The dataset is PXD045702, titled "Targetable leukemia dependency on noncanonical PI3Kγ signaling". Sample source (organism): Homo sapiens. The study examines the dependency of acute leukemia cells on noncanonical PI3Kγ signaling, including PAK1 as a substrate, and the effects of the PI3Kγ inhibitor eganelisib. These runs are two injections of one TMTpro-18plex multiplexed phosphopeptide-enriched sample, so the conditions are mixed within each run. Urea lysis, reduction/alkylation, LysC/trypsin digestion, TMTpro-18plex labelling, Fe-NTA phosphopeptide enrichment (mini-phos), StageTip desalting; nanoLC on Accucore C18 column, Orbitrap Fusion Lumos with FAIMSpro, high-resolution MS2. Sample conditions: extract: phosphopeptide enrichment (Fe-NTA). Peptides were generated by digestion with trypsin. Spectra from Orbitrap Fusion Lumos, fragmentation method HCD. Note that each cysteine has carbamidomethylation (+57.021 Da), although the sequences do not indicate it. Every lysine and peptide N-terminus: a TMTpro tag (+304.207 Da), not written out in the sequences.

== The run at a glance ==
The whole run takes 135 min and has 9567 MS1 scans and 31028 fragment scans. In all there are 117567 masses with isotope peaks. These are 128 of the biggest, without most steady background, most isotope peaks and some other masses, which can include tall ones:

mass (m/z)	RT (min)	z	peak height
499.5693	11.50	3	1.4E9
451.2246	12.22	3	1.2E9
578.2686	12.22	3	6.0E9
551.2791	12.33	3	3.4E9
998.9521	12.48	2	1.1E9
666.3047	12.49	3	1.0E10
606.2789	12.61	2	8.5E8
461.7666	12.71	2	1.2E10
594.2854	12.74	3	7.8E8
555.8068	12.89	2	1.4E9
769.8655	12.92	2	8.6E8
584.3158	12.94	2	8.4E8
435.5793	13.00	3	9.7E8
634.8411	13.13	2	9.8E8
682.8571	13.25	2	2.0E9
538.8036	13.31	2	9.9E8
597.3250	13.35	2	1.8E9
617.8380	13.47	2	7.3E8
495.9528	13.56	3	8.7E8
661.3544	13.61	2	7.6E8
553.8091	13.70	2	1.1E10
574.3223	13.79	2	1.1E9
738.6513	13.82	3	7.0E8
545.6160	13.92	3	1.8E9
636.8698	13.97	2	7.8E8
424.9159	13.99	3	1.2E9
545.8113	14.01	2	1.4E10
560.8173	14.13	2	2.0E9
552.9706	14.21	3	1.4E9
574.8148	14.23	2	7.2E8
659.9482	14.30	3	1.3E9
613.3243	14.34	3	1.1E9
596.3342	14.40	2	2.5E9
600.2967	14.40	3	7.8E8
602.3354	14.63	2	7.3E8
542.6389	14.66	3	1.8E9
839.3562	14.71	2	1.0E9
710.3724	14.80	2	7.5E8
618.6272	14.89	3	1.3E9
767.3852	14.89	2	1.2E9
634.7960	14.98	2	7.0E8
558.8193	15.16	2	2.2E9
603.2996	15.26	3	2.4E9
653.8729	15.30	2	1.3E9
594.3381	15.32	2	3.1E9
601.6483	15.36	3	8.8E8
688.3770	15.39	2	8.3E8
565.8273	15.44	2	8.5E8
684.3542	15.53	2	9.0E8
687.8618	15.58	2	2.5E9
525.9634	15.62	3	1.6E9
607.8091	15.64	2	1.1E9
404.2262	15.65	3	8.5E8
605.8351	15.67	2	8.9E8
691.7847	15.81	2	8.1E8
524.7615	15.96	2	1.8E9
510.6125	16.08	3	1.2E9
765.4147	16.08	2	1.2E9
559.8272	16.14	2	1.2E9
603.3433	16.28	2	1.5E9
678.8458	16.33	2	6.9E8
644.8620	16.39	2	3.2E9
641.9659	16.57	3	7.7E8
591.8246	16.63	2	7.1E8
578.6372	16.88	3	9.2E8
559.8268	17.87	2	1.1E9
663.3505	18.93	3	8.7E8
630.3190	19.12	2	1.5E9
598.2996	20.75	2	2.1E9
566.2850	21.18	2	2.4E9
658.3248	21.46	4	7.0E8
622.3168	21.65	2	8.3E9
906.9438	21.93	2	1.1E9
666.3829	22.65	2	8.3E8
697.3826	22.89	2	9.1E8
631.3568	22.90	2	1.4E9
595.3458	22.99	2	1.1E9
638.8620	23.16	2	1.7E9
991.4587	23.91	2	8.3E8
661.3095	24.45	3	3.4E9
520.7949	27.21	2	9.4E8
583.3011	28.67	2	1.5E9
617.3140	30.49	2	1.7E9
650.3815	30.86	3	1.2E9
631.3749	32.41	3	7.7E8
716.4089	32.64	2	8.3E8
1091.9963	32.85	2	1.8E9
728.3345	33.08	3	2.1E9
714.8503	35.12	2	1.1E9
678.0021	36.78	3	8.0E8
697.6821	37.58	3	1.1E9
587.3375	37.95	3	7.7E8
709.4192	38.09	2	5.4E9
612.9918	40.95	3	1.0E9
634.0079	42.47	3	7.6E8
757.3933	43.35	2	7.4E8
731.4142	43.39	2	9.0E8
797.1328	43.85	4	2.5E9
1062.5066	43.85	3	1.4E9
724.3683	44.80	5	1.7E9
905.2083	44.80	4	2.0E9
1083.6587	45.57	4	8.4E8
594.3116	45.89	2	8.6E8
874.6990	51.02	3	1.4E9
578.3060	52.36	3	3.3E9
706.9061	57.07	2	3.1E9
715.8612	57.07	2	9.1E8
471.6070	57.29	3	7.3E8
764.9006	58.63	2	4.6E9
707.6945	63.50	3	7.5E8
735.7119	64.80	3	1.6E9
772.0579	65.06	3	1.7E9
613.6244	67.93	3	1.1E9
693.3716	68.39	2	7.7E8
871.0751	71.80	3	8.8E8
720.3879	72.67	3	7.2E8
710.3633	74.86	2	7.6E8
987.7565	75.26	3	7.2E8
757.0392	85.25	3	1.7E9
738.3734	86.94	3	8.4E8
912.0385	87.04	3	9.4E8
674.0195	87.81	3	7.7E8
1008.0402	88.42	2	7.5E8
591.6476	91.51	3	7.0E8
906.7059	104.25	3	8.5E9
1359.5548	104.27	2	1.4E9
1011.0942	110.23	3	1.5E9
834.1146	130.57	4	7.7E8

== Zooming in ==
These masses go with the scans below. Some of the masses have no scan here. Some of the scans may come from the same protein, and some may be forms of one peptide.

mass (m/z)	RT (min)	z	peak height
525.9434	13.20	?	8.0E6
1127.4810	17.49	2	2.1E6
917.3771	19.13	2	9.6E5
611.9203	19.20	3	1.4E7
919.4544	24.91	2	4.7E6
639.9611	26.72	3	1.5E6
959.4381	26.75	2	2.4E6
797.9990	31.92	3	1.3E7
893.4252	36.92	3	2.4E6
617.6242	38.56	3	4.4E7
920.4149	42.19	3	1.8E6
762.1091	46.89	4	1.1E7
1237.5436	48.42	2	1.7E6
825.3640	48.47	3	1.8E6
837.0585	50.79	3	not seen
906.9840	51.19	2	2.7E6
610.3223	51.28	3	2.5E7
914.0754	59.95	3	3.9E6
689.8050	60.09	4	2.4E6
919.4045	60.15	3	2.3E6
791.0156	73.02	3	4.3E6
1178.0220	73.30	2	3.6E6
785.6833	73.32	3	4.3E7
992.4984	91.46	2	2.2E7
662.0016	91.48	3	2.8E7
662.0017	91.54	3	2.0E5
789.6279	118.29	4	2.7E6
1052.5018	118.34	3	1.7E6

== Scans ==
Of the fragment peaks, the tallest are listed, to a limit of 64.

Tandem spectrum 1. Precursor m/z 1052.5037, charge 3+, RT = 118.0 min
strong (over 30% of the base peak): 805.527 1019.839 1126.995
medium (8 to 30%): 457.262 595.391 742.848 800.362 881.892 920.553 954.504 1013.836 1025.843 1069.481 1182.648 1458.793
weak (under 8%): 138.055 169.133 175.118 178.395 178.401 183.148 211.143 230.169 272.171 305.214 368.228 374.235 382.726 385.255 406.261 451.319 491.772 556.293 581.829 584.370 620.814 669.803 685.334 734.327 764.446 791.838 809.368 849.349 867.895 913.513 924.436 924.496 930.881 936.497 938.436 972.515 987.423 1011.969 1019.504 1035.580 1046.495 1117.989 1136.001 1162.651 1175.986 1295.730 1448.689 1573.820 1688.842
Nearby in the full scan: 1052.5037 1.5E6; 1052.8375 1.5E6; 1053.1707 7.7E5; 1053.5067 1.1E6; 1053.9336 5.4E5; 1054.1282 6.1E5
Putative peptide: TVHRDS[+79.9663]EEEDDYLFDDPLPIPLR
Estimated probability: 99%
Identified fragments: {"175.118": "y1", "385.255": "y3", "595.391": "y5", "805.527": "y7", "920.553": "y8", "1035.580": "y9", "1182.648": "y10", "1295.730": "y11", "1458.793": "y12", "1573.820": "y13", "1688.842": "y14", "406.261": "b1", "913.513": "b5", "457.262": "b5++", "669.803": "b8++", "734.327": "b9++", "791.838": "b10++", "849.349": "b11++", "930.881": "b12++", "987.423": "b13++", "1175.986": "b16++", "368.228": "y3-NH3", "491.772": "b6-H3PO4++", "556.293": "b7-H3PO4++", "620.814": "b8-H3PO4++", "685.334": "b9-H3PO4++", "742.848": "b10-H3PO4++", "800.362": "b11-H3PO4++", "881.892": "b12-H3PO4++", "938.436": "b13-H3PO4++", "1011.969": "b14-H3PO4++", "1069.481": "b15-H3PO4++", "1126.995": "b16-H3PO4++", "1019.839": "precursor-H3PO4+++", "1046.495": "precursor-H2O+++", "183.148": "internal-PL-CO", "211.143": "internal-PL", "305.214": "intact tag"}

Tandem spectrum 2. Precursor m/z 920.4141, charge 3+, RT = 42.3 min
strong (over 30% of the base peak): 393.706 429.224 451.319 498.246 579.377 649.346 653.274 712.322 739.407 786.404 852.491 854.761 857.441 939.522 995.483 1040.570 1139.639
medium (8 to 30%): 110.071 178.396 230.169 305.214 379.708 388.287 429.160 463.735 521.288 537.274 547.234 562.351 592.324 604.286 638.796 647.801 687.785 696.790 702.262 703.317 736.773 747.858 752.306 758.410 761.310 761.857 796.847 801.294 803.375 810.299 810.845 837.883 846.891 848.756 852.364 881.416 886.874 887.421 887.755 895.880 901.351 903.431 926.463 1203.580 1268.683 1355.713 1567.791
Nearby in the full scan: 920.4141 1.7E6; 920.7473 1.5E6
Putative peptide: SEAGHAS[+79.9663]S[+79.9663]PDSEVTSLCQK via the M+1 peak
Estimated probability: 99%
Identified fragments: {"451.319": "y1", "579.377": "y2", "739.407": "y3", "852.491": "y4", "939.522": "y5", "1040.570": "y6", "1139.639": "y7", "1268.683": "y8", "1355.713": "y9", "1567.791": "y11", "521.288": "b2", "592.324": "b3", "649.346": "b4", "786.404": "b5", "393.706": "b5++", "857.441": "b6", "429.224": "b6++", "702.262": "b10++", "810.299": "b12++", "562.351": "y2-NH3", "926.463": "b7-H3PO4", "463.735": "b7-H3PO4++", "547.234": "b8-H3PO4++", "653.274": "b10-H3PO4++", "696.790": "b11-H3PO4++", "736.773": "b11-H2O++", "761.310": "b12-H3PO4++", "801.294": "b12-H2O++", "810.845": "b13-H3PO4++", "901.351": "b14-H2O++", "758.410": "a5", "887.421": "precursor-H3PO4+++", "429.160": "internal-PDSE", "110.071": "imm(H)", "305.214": "intact tag", "887.755": "precursor-H3PO4+++ 13C"}

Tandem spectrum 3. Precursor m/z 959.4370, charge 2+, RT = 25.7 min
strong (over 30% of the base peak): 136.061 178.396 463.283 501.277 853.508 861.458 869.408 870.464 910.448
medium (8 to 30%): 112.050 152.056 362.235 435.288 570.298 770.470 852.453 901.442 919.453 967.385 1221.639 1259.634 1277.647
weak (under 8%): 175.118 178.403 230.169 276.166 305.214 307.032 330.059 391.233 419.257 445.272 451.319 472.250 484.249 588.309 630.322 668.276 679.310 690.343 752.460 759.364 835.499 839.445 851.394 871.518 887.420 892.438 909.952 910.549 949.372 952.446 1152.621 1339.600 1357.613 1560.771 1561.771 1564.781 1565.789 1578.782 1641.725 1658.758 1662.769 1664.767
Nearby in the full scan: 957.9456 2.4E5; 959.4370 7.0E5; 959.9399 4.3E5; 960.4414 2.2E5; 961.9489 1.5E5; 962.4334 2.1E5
Putative peptide: GTPPLT[+79.9663]PSDS[+79.9663]PQTR
Estimated probability: 99%
Identified fragments: {"175.118": "y1", "276.166": "y2", "501.277": "y4", "668.276": "y5", "967.385": "y8", "362.235": "b1", "463.283": "b2", "770.470": "b5", "484.249": "y4-NH3", "570.298": "y5-H3PO4", "869.408": "y8-H3PO4", "949.372": "y8-H2O", "1357.613": "y12-H3PO4", "679.310": "y12-H3PO4++", "445.272": "b2-H2O", "752.460": "b5-H2O", "853.508": "b6-H3PO4", "1152.621": "b9-H3PO4", "435.288": "a2", "910.448": "precursor-H3PO4++", "305.214": "intact tag"}

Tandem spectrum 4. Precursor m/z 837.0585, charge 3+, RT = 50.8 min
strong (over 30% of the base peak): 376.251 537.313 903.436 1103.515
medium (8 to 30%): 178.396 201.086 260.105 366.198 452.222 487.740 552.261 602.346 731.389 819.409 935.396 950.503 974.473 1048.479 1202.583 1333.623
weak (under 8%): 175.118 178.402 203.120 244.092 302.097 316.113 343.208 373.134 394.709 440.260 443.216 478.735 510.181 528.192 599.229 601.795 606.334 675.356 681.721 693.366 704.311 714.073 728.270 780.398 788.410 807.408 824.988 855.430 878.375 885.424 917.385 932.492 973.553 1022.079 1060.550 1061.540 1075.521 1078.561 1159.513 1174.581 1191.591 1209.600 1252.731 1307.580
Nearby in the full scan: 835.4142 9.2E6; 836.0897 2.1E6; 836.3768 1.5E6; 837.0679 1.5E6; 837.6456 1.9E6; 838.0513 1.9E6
Putative peptide: APEEGDAEVMQLGSSS[+79.9663]PPPAR
Estimated probability: 98%
Identified fragments: {"175.118": "y1", "343.208": "y3", "440.260": "y4", "537.313": "y5", "704.311": "y6", "878.375": "y8", "935.396": "y9", "1048.479": "y10", "1307.580": "y12", "376.251": "b1", "602.346": "b3", "731.389": "b4", "788.410": "b5", "903.436": "b6", "974.473": "b7", "1103.515": "b8", "1202.583": "b9", "1333.623": "b10", "606.334": "y6-H3PO4", "693.366": "y7-H3PO4", "780.398": "y8-H3PO4", "917.385": "y9-H2O", "950.503": "y10-H3PO4", "1078.561": "y11-H3PO4", "1159.513": "y11-NH3", "1209.600": "y12-H3PO4", "885.424": "b6-H2O", "1075.521": "a8", "1174.581": "a9", "201.086": "internal-AE", "244.092": "internal-GDA", "260.105": "internal-MQ", "302.097": "internal-EGD", "316.113": "internal-EEG", "373.134": "internal-EGDA", "528.192": "internal-PEEGD", "599.229": "internal-PEEGDA"}

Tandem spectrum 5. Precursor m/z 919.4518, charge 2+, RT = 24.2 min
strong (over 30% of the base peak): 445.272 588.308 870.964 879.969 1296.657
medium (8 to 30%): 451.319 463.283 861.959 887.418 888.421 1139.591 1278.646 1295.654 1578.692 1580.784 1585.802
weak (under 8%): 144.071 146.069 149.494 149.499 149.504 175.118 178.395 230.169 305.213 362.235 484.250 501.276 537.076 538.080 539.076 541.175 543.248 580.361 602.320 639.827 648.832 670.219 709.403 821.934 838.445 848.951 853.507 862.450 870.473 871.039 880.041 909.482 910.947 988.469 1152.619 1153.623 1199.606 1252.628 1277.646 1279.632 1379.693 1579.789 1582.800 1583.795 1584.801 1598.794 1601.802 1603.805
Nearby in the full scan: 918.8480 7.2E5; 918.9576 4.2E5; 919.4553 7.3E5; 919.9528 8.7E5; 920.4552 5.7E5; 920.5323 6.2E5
Against scan 3, this peptide measures about 79.97 Da lighter. The peaks in common include scan 3's b1, y1 and y4. Shifted by that mass: that scan's y5 to 588.308, y8 to 887.418.
Putative peptide: GT[+79.9663]PPLTPSDSPQTR
Estimated probability: 99%
Identified fragments: {"175.118": "y1", "501.276": "y4", "588.308": "y5", "887.418": "y8", "988.469": "y9", "1295.654": "y12", "362.235": "b1", "543.248": "b2", "484.250": "y4-NH3", "1277.646": "y12-H2O", "445.272": "b2-H3PO4", "853.507": "b6-H3PO4", "1152.619": "b9-H3PO4", "910.947": "precursor-NH3++", "305.213": "intact tag", "1153.623": "b9-H3PO4 13C"}

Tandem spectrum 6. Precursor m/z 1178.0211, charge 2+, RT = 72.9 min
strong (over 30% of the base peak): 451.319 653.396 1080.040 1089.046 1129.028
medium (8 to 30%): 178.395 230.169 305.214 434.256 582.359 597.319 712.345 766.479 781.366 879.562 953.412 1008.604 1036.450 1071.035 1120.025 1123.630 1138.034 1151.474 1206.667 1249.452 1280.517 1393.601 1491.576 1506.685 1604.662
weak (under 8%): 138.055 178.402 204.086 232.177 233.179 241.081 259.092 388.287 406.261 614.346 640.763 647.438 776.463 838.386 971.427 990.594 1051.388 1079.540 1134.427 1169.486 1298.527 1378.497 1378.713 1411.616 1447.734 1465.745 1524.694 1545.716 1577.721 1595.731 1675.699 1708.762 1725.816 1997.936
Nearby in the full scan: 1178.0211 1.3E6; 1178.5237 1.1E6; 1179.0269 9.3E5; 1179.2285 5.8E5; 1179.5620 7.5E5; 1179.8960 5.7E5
Putative peptide: EYDS[+79.9663]GDT[+79.9663]DEIIAMK
Estimated probability: 99%
Identified fragments: {"451.319": "y1", "582.359": "y2", "653.396": "y3", "766.479": "y4", "879.562": "y5", "1008.604": "y6", "1123.630": "y7", "434.256": "b1", "597.319": "b2", "712.345": "b3", "1051.388": "b6", "990.594": "y6-H2O", "1206.667": "y8-H3PO4", "1378.713": "y10-H3PO4", "1545.716": "y11-H3PO4", "781.366": "b4-H3PO4", "838.386": "b5-H3PO4", "953.412": "b6-H3PO4", "1134.427": "b7-H3PO4", "1249.452": "b8-H3PO4", "1378.497": "b9-H3PO4", "1491.576": "b10-H3PO4", "1604.662": "b11-H3PO4", "1675.699": "b12-H3PO4", "406.261": "a1", "1129.028": "precursor-H3PO4++", "305.214": "intact tag"}

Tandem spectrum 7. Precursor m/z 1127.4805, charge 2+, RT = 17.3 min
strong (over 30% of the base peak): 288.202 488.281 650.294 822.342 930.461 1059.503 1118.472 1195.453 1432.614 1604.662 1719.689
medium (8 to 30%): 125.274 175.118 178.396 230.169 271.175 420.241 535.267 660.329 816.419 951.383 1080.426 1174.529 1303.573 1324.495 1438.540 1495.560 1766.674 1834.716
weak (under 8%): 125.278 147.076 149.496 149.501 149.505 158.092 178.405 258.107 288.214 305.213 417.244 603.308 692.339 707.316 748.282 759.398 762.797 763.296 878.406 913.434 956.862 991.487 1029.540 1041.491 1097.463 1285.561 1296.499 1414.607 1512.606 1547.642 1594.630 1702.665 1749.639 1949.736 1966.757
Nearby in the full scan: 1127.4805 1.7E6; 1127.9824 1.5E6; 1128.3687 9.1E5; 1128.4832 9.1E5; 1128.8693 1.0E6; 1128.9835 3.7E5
Putative peptide: DDDGDEEDENGVGDAELR
Estimated probability: 99%
Identified fragments: {"175.118": "y1", "288.202": "y2", "417.244": "y3", "488.281": "y4", "603.308": "y5", "660.329": "y6", "759.398": "y7", "816.419": "y8", "930.461": "y9", "1059.503": "y10", "1174.529": "y11", "1303.573": "y12", "1432.614": "y13", "1547.642": "y14", "1604.662": "y15", "1719.689": "y16", "1834.716": "y17", "420.241": "b1", "535.267": "b2", "650.294": "b3", "707.316": "b4", "822.342": "b5", "951.383": "b6", "1080.426": "b7", "1195.453": "b8", "1324.495": "b9", "1438.540": "b10", "1495.560": "b11", "1594.630": "b12", "1766.674": "b14", "1966.757": "b16", "158.092": "y1-NH3", "271.175": "y2-NH3", "913.434": "y9-NH3", "1041.491": "y10-H2O", "1285.561": "y12-H2O", "1414.607": "y13-H2O", "1702.665": "y16-NH3", "1749.639": "b14-NH3", "1949.736": "b16-NH3", "1296.499": "a9", "1118.472": "precursor-H2O++", "305.213": "intact tag"}

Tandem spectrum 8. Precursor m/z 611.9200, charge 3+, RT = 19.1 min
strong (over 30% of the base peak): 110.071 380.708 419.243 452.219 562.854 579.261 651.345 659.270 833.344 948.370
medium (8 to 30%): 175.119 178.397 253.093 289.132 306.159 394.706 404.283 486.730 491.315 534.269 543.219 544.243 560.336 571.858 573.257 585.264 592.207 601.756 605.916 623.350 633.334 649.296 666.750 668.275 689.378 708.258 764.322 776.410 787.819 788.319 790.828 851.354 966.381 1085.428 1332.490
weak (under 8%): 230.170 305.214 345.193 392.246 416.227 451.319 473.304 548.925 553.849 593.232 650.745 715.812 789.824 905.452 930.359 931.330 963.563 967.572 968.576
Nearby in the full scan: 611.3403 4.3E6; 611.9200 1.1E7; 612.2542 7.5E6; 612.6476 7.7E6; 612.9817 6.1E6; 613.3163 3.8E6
Putative peptide: VSCHDS[+79.9663]DDDIMR
Estimated probability: 99%
Identified fragments: {"175.119": "y1", "306.159": "y2", "419.243": "y3", "534.269": "y4", "649.296": "y5", "764.322": "y6", "931.330": "y7", "592.207": "y9++", "404.283": "b1", "491.315": "b2", "651.345": "b3", "394.706": "b4++", "452.219": "b5++", "593.232": "b7++", "650.745": "b8++", "708.258": "b9++", "289.132": "y2-NH3", "833.344": "y7-H3PO4", "948.370": "y8-H3PO4", "1085.428": "y9-H3PO4", "543.219": "y9-H3PO4++", "1332.490": "y11-H3PO4", "666.750": "y11-H3PO4++", "473.304": "b2-H2O", "633.334": "b3-H2O", "486.730": "b6-H3PO4++", "544.243": "b7-H3PO4++", "601.756": "b8-H3PO4++", "659.270": "b9-H3PO4++", "715.812": "b10-H3PO4++", "623.350": "a3", "579.261": "precursor-H3PO4+++", "605.916": "precursor-H2O+++", "253.093": "internal-HD", "110.071": "imm(H)", "305.214": "intact tag"}

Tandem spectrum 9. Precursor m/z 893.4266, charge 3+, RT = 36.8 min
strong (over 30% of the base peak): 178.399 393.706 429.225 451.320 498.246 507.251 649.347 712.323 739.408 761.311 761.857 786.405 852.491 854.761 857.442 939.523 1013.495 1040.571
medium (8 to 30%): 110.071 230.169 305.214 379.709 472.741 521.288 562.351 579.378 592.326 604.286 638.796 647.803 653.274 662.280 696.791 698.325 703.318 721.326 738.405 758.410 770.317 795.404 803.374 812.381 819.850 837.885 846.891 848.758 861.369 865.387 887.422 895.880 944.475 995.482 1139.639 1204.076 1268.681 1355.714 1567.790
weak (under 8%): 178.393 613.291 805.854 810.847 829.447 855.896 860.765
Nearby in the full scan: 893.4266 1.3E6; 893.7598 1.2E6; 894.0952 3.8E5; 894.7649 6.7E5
Putative peptide: SEAGHASS[+79.9663]PDSEVTSLCQK
Estimated probability: 99%
Identified fragments: {"451.320": "y1", "579.378": "y2", "739.408": "y3", "852.491": "y4", "939.523": "y5", "1040.571": "y6", "1139.639": "y7", "1268.681": "y8", "1355.714": "y9", "1567.790": "y11", "521.288": "b2", "592.326": "b3", "649.347": "b4", "786.405": "b5", "393.706": "b5++", "857.442": "b6", "429.225": "b6++", "944.475": "b7", "472.741": "b7++", "662.280": "b10++", "770.317": "b12++", "819.850": "b13++", "562.351": "y2-NH3", "1013.495": "b8-H3PO4", "507.251": "b8-H3PO4++", "613.291": "b10-H3PO4++", "653.274": "b10-H2O++", "696.791": "b11-H2O++", "721.326": "b12-H3PO4++", "761.311": "b12-H2O++", "810.847": "b13-H2O++", "861.369": "b14-H2O++", "758.410": "a5", "829.447": "a6", "860.765": "precursor-H3PO4+++", "887.422": "precursor-H2O+++", "110.071": "imm(H)", "305.214": "intact tag"}

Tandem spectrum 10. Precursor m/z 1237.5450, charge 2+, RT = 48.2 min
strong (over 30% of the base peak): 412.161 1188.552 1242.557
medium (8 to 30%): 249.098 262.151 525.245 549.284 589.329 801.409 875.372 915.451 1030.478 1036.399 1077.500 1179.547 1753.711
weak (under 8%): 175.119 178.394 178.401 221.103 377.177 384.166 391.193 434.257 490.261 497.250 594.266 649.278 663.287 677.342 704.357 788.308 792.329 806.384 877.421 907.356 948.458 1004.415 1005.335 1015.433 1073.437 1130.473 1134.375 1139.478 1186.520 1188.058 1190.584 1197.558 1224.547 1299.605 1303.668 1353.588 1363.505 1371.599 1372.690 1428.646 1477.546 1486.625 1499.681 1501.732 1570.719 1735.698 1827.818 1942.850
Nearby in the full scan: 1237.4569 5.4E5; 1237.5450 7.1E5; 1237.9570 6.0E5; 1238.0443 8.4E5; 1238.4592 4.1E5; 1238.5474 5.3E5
Putative peptide: EDQEAAELLS[+79.9663]EPEEESER
Estimated probability: 98%
Identified fragments: {"175.119": "y1", "391.193": "y3", "649.278": "y5", "875.372": "y7", "1004.415": "y8", "434.257": "b1", "549.284": "b2", "677.342": "b3", "806.384": "b4", "877.421": "b5", "948.458": "b6", "1077.500": "b7", "1190.584": "b8", "1303.668": "b9", "1073.437": "y9-H3PO4", "1186.520": "y10-H3PO4", "1299.605": "y11-H3PO4", "1428.646": "y12-H3PO4", "1499.681": "y13-H3PO4", "1570.719": "y14-H3PO4", "1827.818": "y16-H3PO4", "1942.850": "y17-H3PO4", "1372.690": "b10-H3PO4", "1501.732": "b11-H3PO4", "1188.552": "precursor-H3PO4++"}

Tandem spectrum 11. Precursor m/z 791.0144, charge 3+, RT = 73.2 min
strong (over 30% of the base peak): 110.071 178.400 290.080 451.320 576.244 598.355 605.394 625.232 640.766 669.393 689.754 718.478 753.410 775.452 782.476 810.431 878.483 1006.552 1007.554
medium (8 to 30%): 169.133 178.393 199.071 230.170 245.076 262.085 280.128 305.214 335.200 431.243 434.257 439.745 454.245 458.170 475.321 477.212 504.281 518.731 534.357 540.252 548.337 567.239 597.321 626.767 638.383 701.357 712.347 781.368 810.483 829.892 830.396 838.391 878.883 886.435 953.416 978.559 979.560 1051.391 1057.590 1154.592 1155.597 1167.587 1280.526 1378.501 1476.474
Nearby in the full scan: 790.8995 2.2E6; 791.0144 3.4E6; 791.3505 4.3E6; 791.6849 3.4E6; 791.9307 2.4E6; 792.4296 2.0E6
Compared with scan 6, this peptide measures about 15.99 Da heavier. Shared peaks include scan 6's b1, b2, b3, b6 and y1. Shifted by that mass: that scan's y2 to 598.355, y3 to 669.393, y4 to 782.476.
Putative peptide: EYDS[+79.9663]GDT[+79.9663]DEIIAM[+15.9949]K
Estimated probability: 99%
Identified fragments: {"451.320": "y1", "598.355": "y2", "669.393": "y3", "335.200": "y3++", "782.476": "y4", "434.257": "b1", "597.321": "b2", "712.347": "b3", "1051.391": "b6", "1476.474": "b9", "534.357": "y2-CH4SO", "605.394": "y3-CH4SO", "718.478": "y4-CH4SO", "781.368": "b4-H3PO4", "838.391": "b5-H3PO4", "953.416": "b6-H3PO4", "1378.501": "b9-H3PO4", "305.214": "intact tag"}

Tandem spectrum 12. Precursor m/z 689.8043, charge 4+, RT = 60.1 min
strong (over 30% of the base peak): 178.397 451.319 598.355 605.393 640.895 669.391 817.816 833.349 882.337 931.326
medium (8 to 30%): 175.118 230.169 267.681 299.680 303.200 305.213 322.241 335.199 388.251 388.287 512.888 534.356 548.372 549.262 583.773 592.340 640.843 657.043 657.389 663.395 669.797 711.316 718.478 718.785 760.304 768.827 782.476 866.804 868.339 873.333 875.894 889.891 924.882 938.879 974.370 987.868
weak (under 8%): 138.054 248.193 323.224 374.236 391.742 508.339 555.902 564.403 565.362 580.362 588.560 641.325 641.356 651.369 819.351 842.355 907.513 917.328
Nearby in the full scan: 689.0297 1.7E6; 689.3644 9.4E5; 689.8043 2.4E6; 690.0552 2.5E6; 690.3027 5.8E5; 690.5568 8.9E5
Compared with scan 11, this peptide measures about 385.17 Da heavier. The peaks in common include that scan's y1, y2, y3, y3++ and y4.
Putative peptide: NDREYDS[+79.9663]GDT[+79.9663]DEIIAM[+15.9949]K
Estimated probability: 99%
Identified fragments: {"451.319": "y1", "598.355": "y2", "299.680": "y2++", "669.391": "y3", "335.199": "y3++", "782.476": "y4", "391.742": "y4++", "549.262": "b6++", "718.785": "b9++", "866.804": "b11++", "931.326": "b12++", "987.868": "b13++", "534.356": "y2-CH4SO", "267.681": "y2-CH4SO++", "605.393": "y3-CH4SO", "303.200": "y3-CH4SO++", "718.478": "y4-CH4SO", "583.773": "b7-H3PO4++", "669.797": "b9-H3PO4++", "760.304": "b10-H3PO4++", "817.816": "b11-H3PO4++", "882.337": "b12-H3PO4++", "938.879": "b13-H3PO4++", "305.213": "intact tag"}

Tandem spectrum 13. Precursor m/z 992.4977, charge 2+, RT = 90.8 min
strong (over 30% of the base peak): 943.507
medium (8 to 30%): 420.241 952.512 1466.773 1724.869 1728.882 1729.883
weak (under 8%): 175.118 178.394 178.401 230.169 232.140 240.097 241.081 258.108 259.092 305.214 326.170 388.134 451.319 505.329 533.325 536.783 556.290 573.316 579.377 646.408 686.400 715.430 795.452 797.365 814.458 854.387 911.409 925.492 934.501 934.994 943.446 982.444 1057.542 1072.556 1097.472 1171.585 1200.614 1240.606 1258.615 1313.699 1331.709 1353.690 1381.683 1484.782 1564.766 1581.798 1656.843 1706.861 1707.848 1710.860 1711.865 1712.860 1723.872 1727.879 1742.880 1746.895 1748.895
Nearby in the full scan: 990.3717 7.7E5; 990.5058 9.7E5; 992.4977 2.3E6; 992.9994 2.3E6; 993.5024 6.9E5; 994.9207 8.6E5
Putative peptide: DLIS[+79.9663]NNEQLPMLGR
Estimated probability: 99%
Identified fragments: {"175.118": "y1", "232.140": "y2", "573.316": "y5", "686.400": "y6", "814.458": "y7", "943.507": "y8", "1057.542": "y9", "1171.585": "y10", "420.241": "b1", "533.325": "b2", "646.408": "b3", "556.290": "y5-NH3", "925.492": "y8-H2O", "1240.606": "y11-H3PO4", "1353.690": "y12-H3PO4", "1466.773": "y13-H3PO4", "715.430": "b4-H3PO4", "1072.556": "b7-H3PO4", "1200.614": "b8-H3PO4", "1313.699": "b9-H3PO4", "505.329": "a2", "240.097": "internal-EQ-H2O", "258.108": "internal-EQ", "305.214": "intact tag"}

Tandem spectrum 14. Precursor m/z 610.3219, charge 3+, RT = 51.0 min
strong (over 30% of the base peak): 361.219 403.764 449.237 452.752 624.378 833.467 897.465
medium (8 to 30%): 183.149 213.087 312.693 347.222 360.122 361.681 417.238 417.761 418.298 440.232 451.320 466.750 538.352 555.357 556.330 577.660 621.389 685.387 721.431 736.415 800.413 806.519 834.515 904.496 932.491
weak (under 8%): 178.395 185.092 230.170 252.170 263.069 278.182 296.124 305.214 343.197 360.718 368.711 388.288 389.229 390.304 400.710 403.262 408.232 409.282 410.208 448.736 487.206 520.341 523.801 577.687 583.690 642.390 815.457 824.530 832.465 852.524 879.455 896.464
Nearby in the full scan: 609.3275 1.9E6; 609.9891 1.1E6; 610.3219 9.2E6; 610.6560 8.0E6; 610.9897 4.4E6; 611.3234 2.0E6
Putative peptide: IHS[+79.9663]PIPDM[+15.9949]SK
Estimated probability: 99%
Identified fragments: {"451.320": "y1", "538.352": "y2", "685.387": "y3", "343.197": "y3++", "800.413": "y4", "400.710": "y4++", "897.465": "y5", "449.237": "y5++", "418.298": "b1", "555.357": "b2", "278.182": "b2++", "361.681": "b3++", "410.208": "b4++", "932.491": "b5", "466.750": "b5++", "520.341": "y2-H2O", "621.389": "y3-CH4SO", "736.415": "y4-CH4SO", "368.711": "y4-CH4SO++", "833.467": "y5-CH4SO", "879.455": "y5-H2O", "417.238": "y5-CH4SO++", "440.232": "y5-H2O++", "624.378": "b3-H3PO4", "312.693": "b3-H3PO4++", "721.431": "b4-H3PO4", "361.219": "b4-H3PO4++", "834.515": "b5-H3PO4", "417.761": "b5-H3PO4++", "523.801": "b7-H3PO4++", "390.304": "a1", "904.496": "a5", "577.660": "precursor-H3PO4+++", "185.092": "internal-PD-CO", "213.087": "internal-PD", "263.069": "internal-DM[+15.9949]", "360.122": "internal-PDM[+15.9949]", "305.214": "intact tag"}

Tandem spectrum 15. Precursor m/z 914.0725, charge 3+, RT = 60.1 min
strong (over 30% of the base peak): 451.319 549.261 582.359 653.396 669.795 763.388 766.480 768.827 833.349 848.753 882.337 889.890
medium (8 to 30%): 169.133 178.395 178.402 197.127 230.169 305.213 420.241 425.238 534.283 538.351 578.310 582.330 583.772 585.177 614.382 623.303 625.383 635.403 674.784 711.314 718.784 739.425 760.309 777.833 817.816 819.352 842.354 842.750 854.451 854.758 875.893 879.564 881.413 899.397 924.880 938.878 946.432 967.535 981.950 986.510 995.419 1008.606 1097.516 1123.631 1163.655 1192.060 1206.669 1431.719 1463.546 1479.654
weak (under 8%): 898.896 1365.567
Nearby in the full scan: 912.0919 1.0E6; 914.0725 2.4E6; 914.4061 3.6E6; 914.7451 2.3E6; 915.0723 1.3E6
Compared with scan 12, the neutral mass is about 15.99 Da lighter. Shared peaks include that scan's b6++, b9++ and y1. Shifted by that mass: that scan's y2 to 582.359, y3 to 653.396, y4 to 766.480.
Putative peptide: NDREYDS[+79.9663]GDT[+79.9663]DEIIAMK
Estimated probability: 99%
Identified fragments: {"451.319": "y1", "582.359": "y2", "653.396": "y3", "766.480": "y4", "879.564": "y5", "1008.606": "y6", "1123.631": "y7", "534.283": "b2", "1097.516": "b6", "549.261": "b6++", "718.784": "b9++", "1206.669": "y8-H3PO4", "583.772": "b7-H3PO4++", "669.795": "b9-H3PO4++", "760.309": "b10-H3PO4++", "817.816": "b11-H3PO4++", "882.337": "b12-H3PO4++", "938.878": "b13-H3PO4++", "995.419": "b14-H3PO4++", "881.413": "precursor-H3PO4+++", "305.213": "intact tag"}

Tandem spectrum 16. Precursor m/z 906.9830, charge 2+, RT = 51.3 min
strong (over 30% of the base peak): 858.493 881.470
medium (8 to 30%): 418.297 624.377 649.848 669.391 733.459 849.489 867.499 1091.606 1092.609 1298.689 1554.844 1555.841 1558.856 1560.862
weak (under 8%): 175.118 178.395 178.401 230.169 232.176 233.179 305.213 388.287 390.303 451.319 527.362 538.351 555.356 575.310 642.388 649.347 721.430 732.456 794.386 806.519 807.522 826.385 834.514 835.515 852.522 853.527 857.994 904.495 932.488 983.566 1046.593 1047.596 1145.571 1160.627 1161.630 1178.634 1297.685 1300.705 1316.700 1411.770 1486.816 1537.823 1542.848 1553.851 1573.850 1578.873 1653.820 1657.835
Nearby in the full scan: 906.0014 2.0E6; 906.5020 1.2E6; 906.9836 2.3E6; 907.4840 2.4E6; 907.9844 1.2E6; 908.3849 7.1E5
Against scan 14, this peptide measures about 15.99 Da lighter. The peaks in common include scan 14's b1, b2, b5, y1 and y2. Shifted by that mass: that scan's y3 to 669.391, y5 to 881.470.
Putative peptide: IHS[+79.9663]PIPDMSK
Estimated probability: 99%
Identified fragments: {"451.319": "y1", "538.351": "y2", "669.391": "y3", "881.470": "y5", "1091.606": "y7", "418.297": "b1", "555.356": "b2", "932.488": "b5", "1160.627": "y8-H3PO4", "1297.685": "y9-H3PO4", "649.347": "y9-H3PO4++", "624.377": "b3-H3PO4", "721.430": "b4-H3PO4", "834.514": "b5-H3PO4", "1046.593": "b7-H3PO4", "390.303": "a1", "527.362": "a2", "904.495": "a5", "857.994": "precursor-H3PO4++", "305.213": "intact tag", "835.515": "b5-H3PO4 13C"}

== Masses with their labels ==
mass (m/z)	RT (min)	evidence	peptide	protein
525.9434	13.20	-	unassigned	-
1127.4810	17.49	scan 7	DDDGDEEDENGVGDAELR	ZCCHC8
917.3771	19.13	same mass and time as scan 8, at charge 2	VSCHDS[+79.9663]DDDIMR	NOL8
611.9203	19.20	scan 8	VSCHDS[+79.9663]DDDIMR	NOL8
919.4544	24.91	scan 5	GT[+79.9663]PPLTPSDSPQTR	ZCCHC8
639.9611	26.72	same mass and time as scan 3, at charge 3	GTPPLT[+79.9663]PSDS[+79.9663]PQTR	ZCCHC8
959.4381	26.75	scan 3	GTPPLT[+79.9663]PSDS[+79.9663]PQTR	ZCCHC8
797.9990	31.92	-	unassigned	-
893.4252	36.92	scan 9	SEAGHASS[+79.9663]PDSEVTSLCQK	ZCCHC8
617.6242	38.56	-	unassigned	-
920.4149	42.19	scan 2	SEAGHAS[+79.9663]S[+79.9663]PDSEVTSLCQK via the M+1 peak	ZCCHC8
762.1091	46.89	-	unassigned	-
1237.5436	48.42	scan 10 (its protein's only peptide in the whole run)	EDQEAAELLS[+79.9663]EPEEESER	RNF213 (rests on one peptide)
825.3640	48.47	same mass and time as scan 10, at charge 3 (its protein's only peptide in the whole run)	EDQEAAELLS[+79.9663]EPEEESER	RNF213 (rests on one peptide)
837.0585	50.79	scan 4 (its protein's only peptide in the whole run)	APEEGDAEVMQLGSSS[+79.9663]PPPAR	PWWP2B (rests on one peptide)
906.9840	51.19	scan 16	IHS[+79.9663]PIPDMSK	ZCCHC8
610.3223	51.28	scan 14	IHS[+79.9663]PIPDM[+15.9949]SK	ZCCHC8
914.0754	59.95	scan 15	NDREYDS[+79.9663]GDT[+79.9663]DEIIAMK	NOL8
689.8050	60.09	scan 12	NDREYDS[+79.9663]GDT[+79.9663]DEIIAM[+15.9949]K	NOL8
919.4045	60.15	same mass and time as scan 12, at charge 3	NDREYDS[+79.9663]GDT[+79.9663]DEIIAM[+15.9949]K	NOL8
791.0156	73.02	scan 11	EYDS[+79.9663]GDT[+79.9663]DEIIAM[+15.9949]K	NOL8
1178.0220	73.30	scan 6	EYDS[+79.9663]GDT[+79.9663]DEIIAMK	NOL8
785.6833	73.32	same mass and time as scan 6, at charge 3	EYDS[+79.9663]GDT[+79.9663]DEIIAMK	NOL8
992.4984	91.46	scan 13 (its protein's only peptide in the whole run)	DLIS[+79.9663]NNEQLPMLGR	CD74 (rests on one peptide)
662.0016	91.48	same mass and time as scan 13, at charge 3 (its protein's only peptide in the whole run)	DLIS[+79.9663]NNEQLPMLGR	CD74 (rests on one peptide)
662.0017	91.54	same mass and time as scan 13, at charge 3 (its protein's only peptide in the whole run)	DLIS[+79.9663]NNEQLPMLGR	CD74 (rests on one peptide)
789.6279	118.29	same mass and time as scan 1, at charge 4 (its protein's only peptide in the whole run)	TVHRDS[+79.9663]EEEDDYLFDDPLPIPLR	DCLRE1C (rests on one peptide)
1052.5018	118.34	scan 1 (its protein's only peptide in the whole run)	TVHRDS[+79.9663]EEEDDYLFDDPLPIPLR	DCLRE1C (rests on one peptide)

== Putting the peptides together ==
- Scans 2, 3, 5, 7, 9, 14 and 16: 4 peptides of Zinc finger CCHC domain-containing protein 8 (ZCCHC8, Q6NZY4). These scans cover residues 33-50, 491-504, 591-609 and 656-665 of its 707 residues.
- Scans 6, 8, 11, 12 and 15: 3 peptides of Nucleolar protein 8 (NOL8, Q76FK4). These scans cover residues 360-388 of its 1167 residues.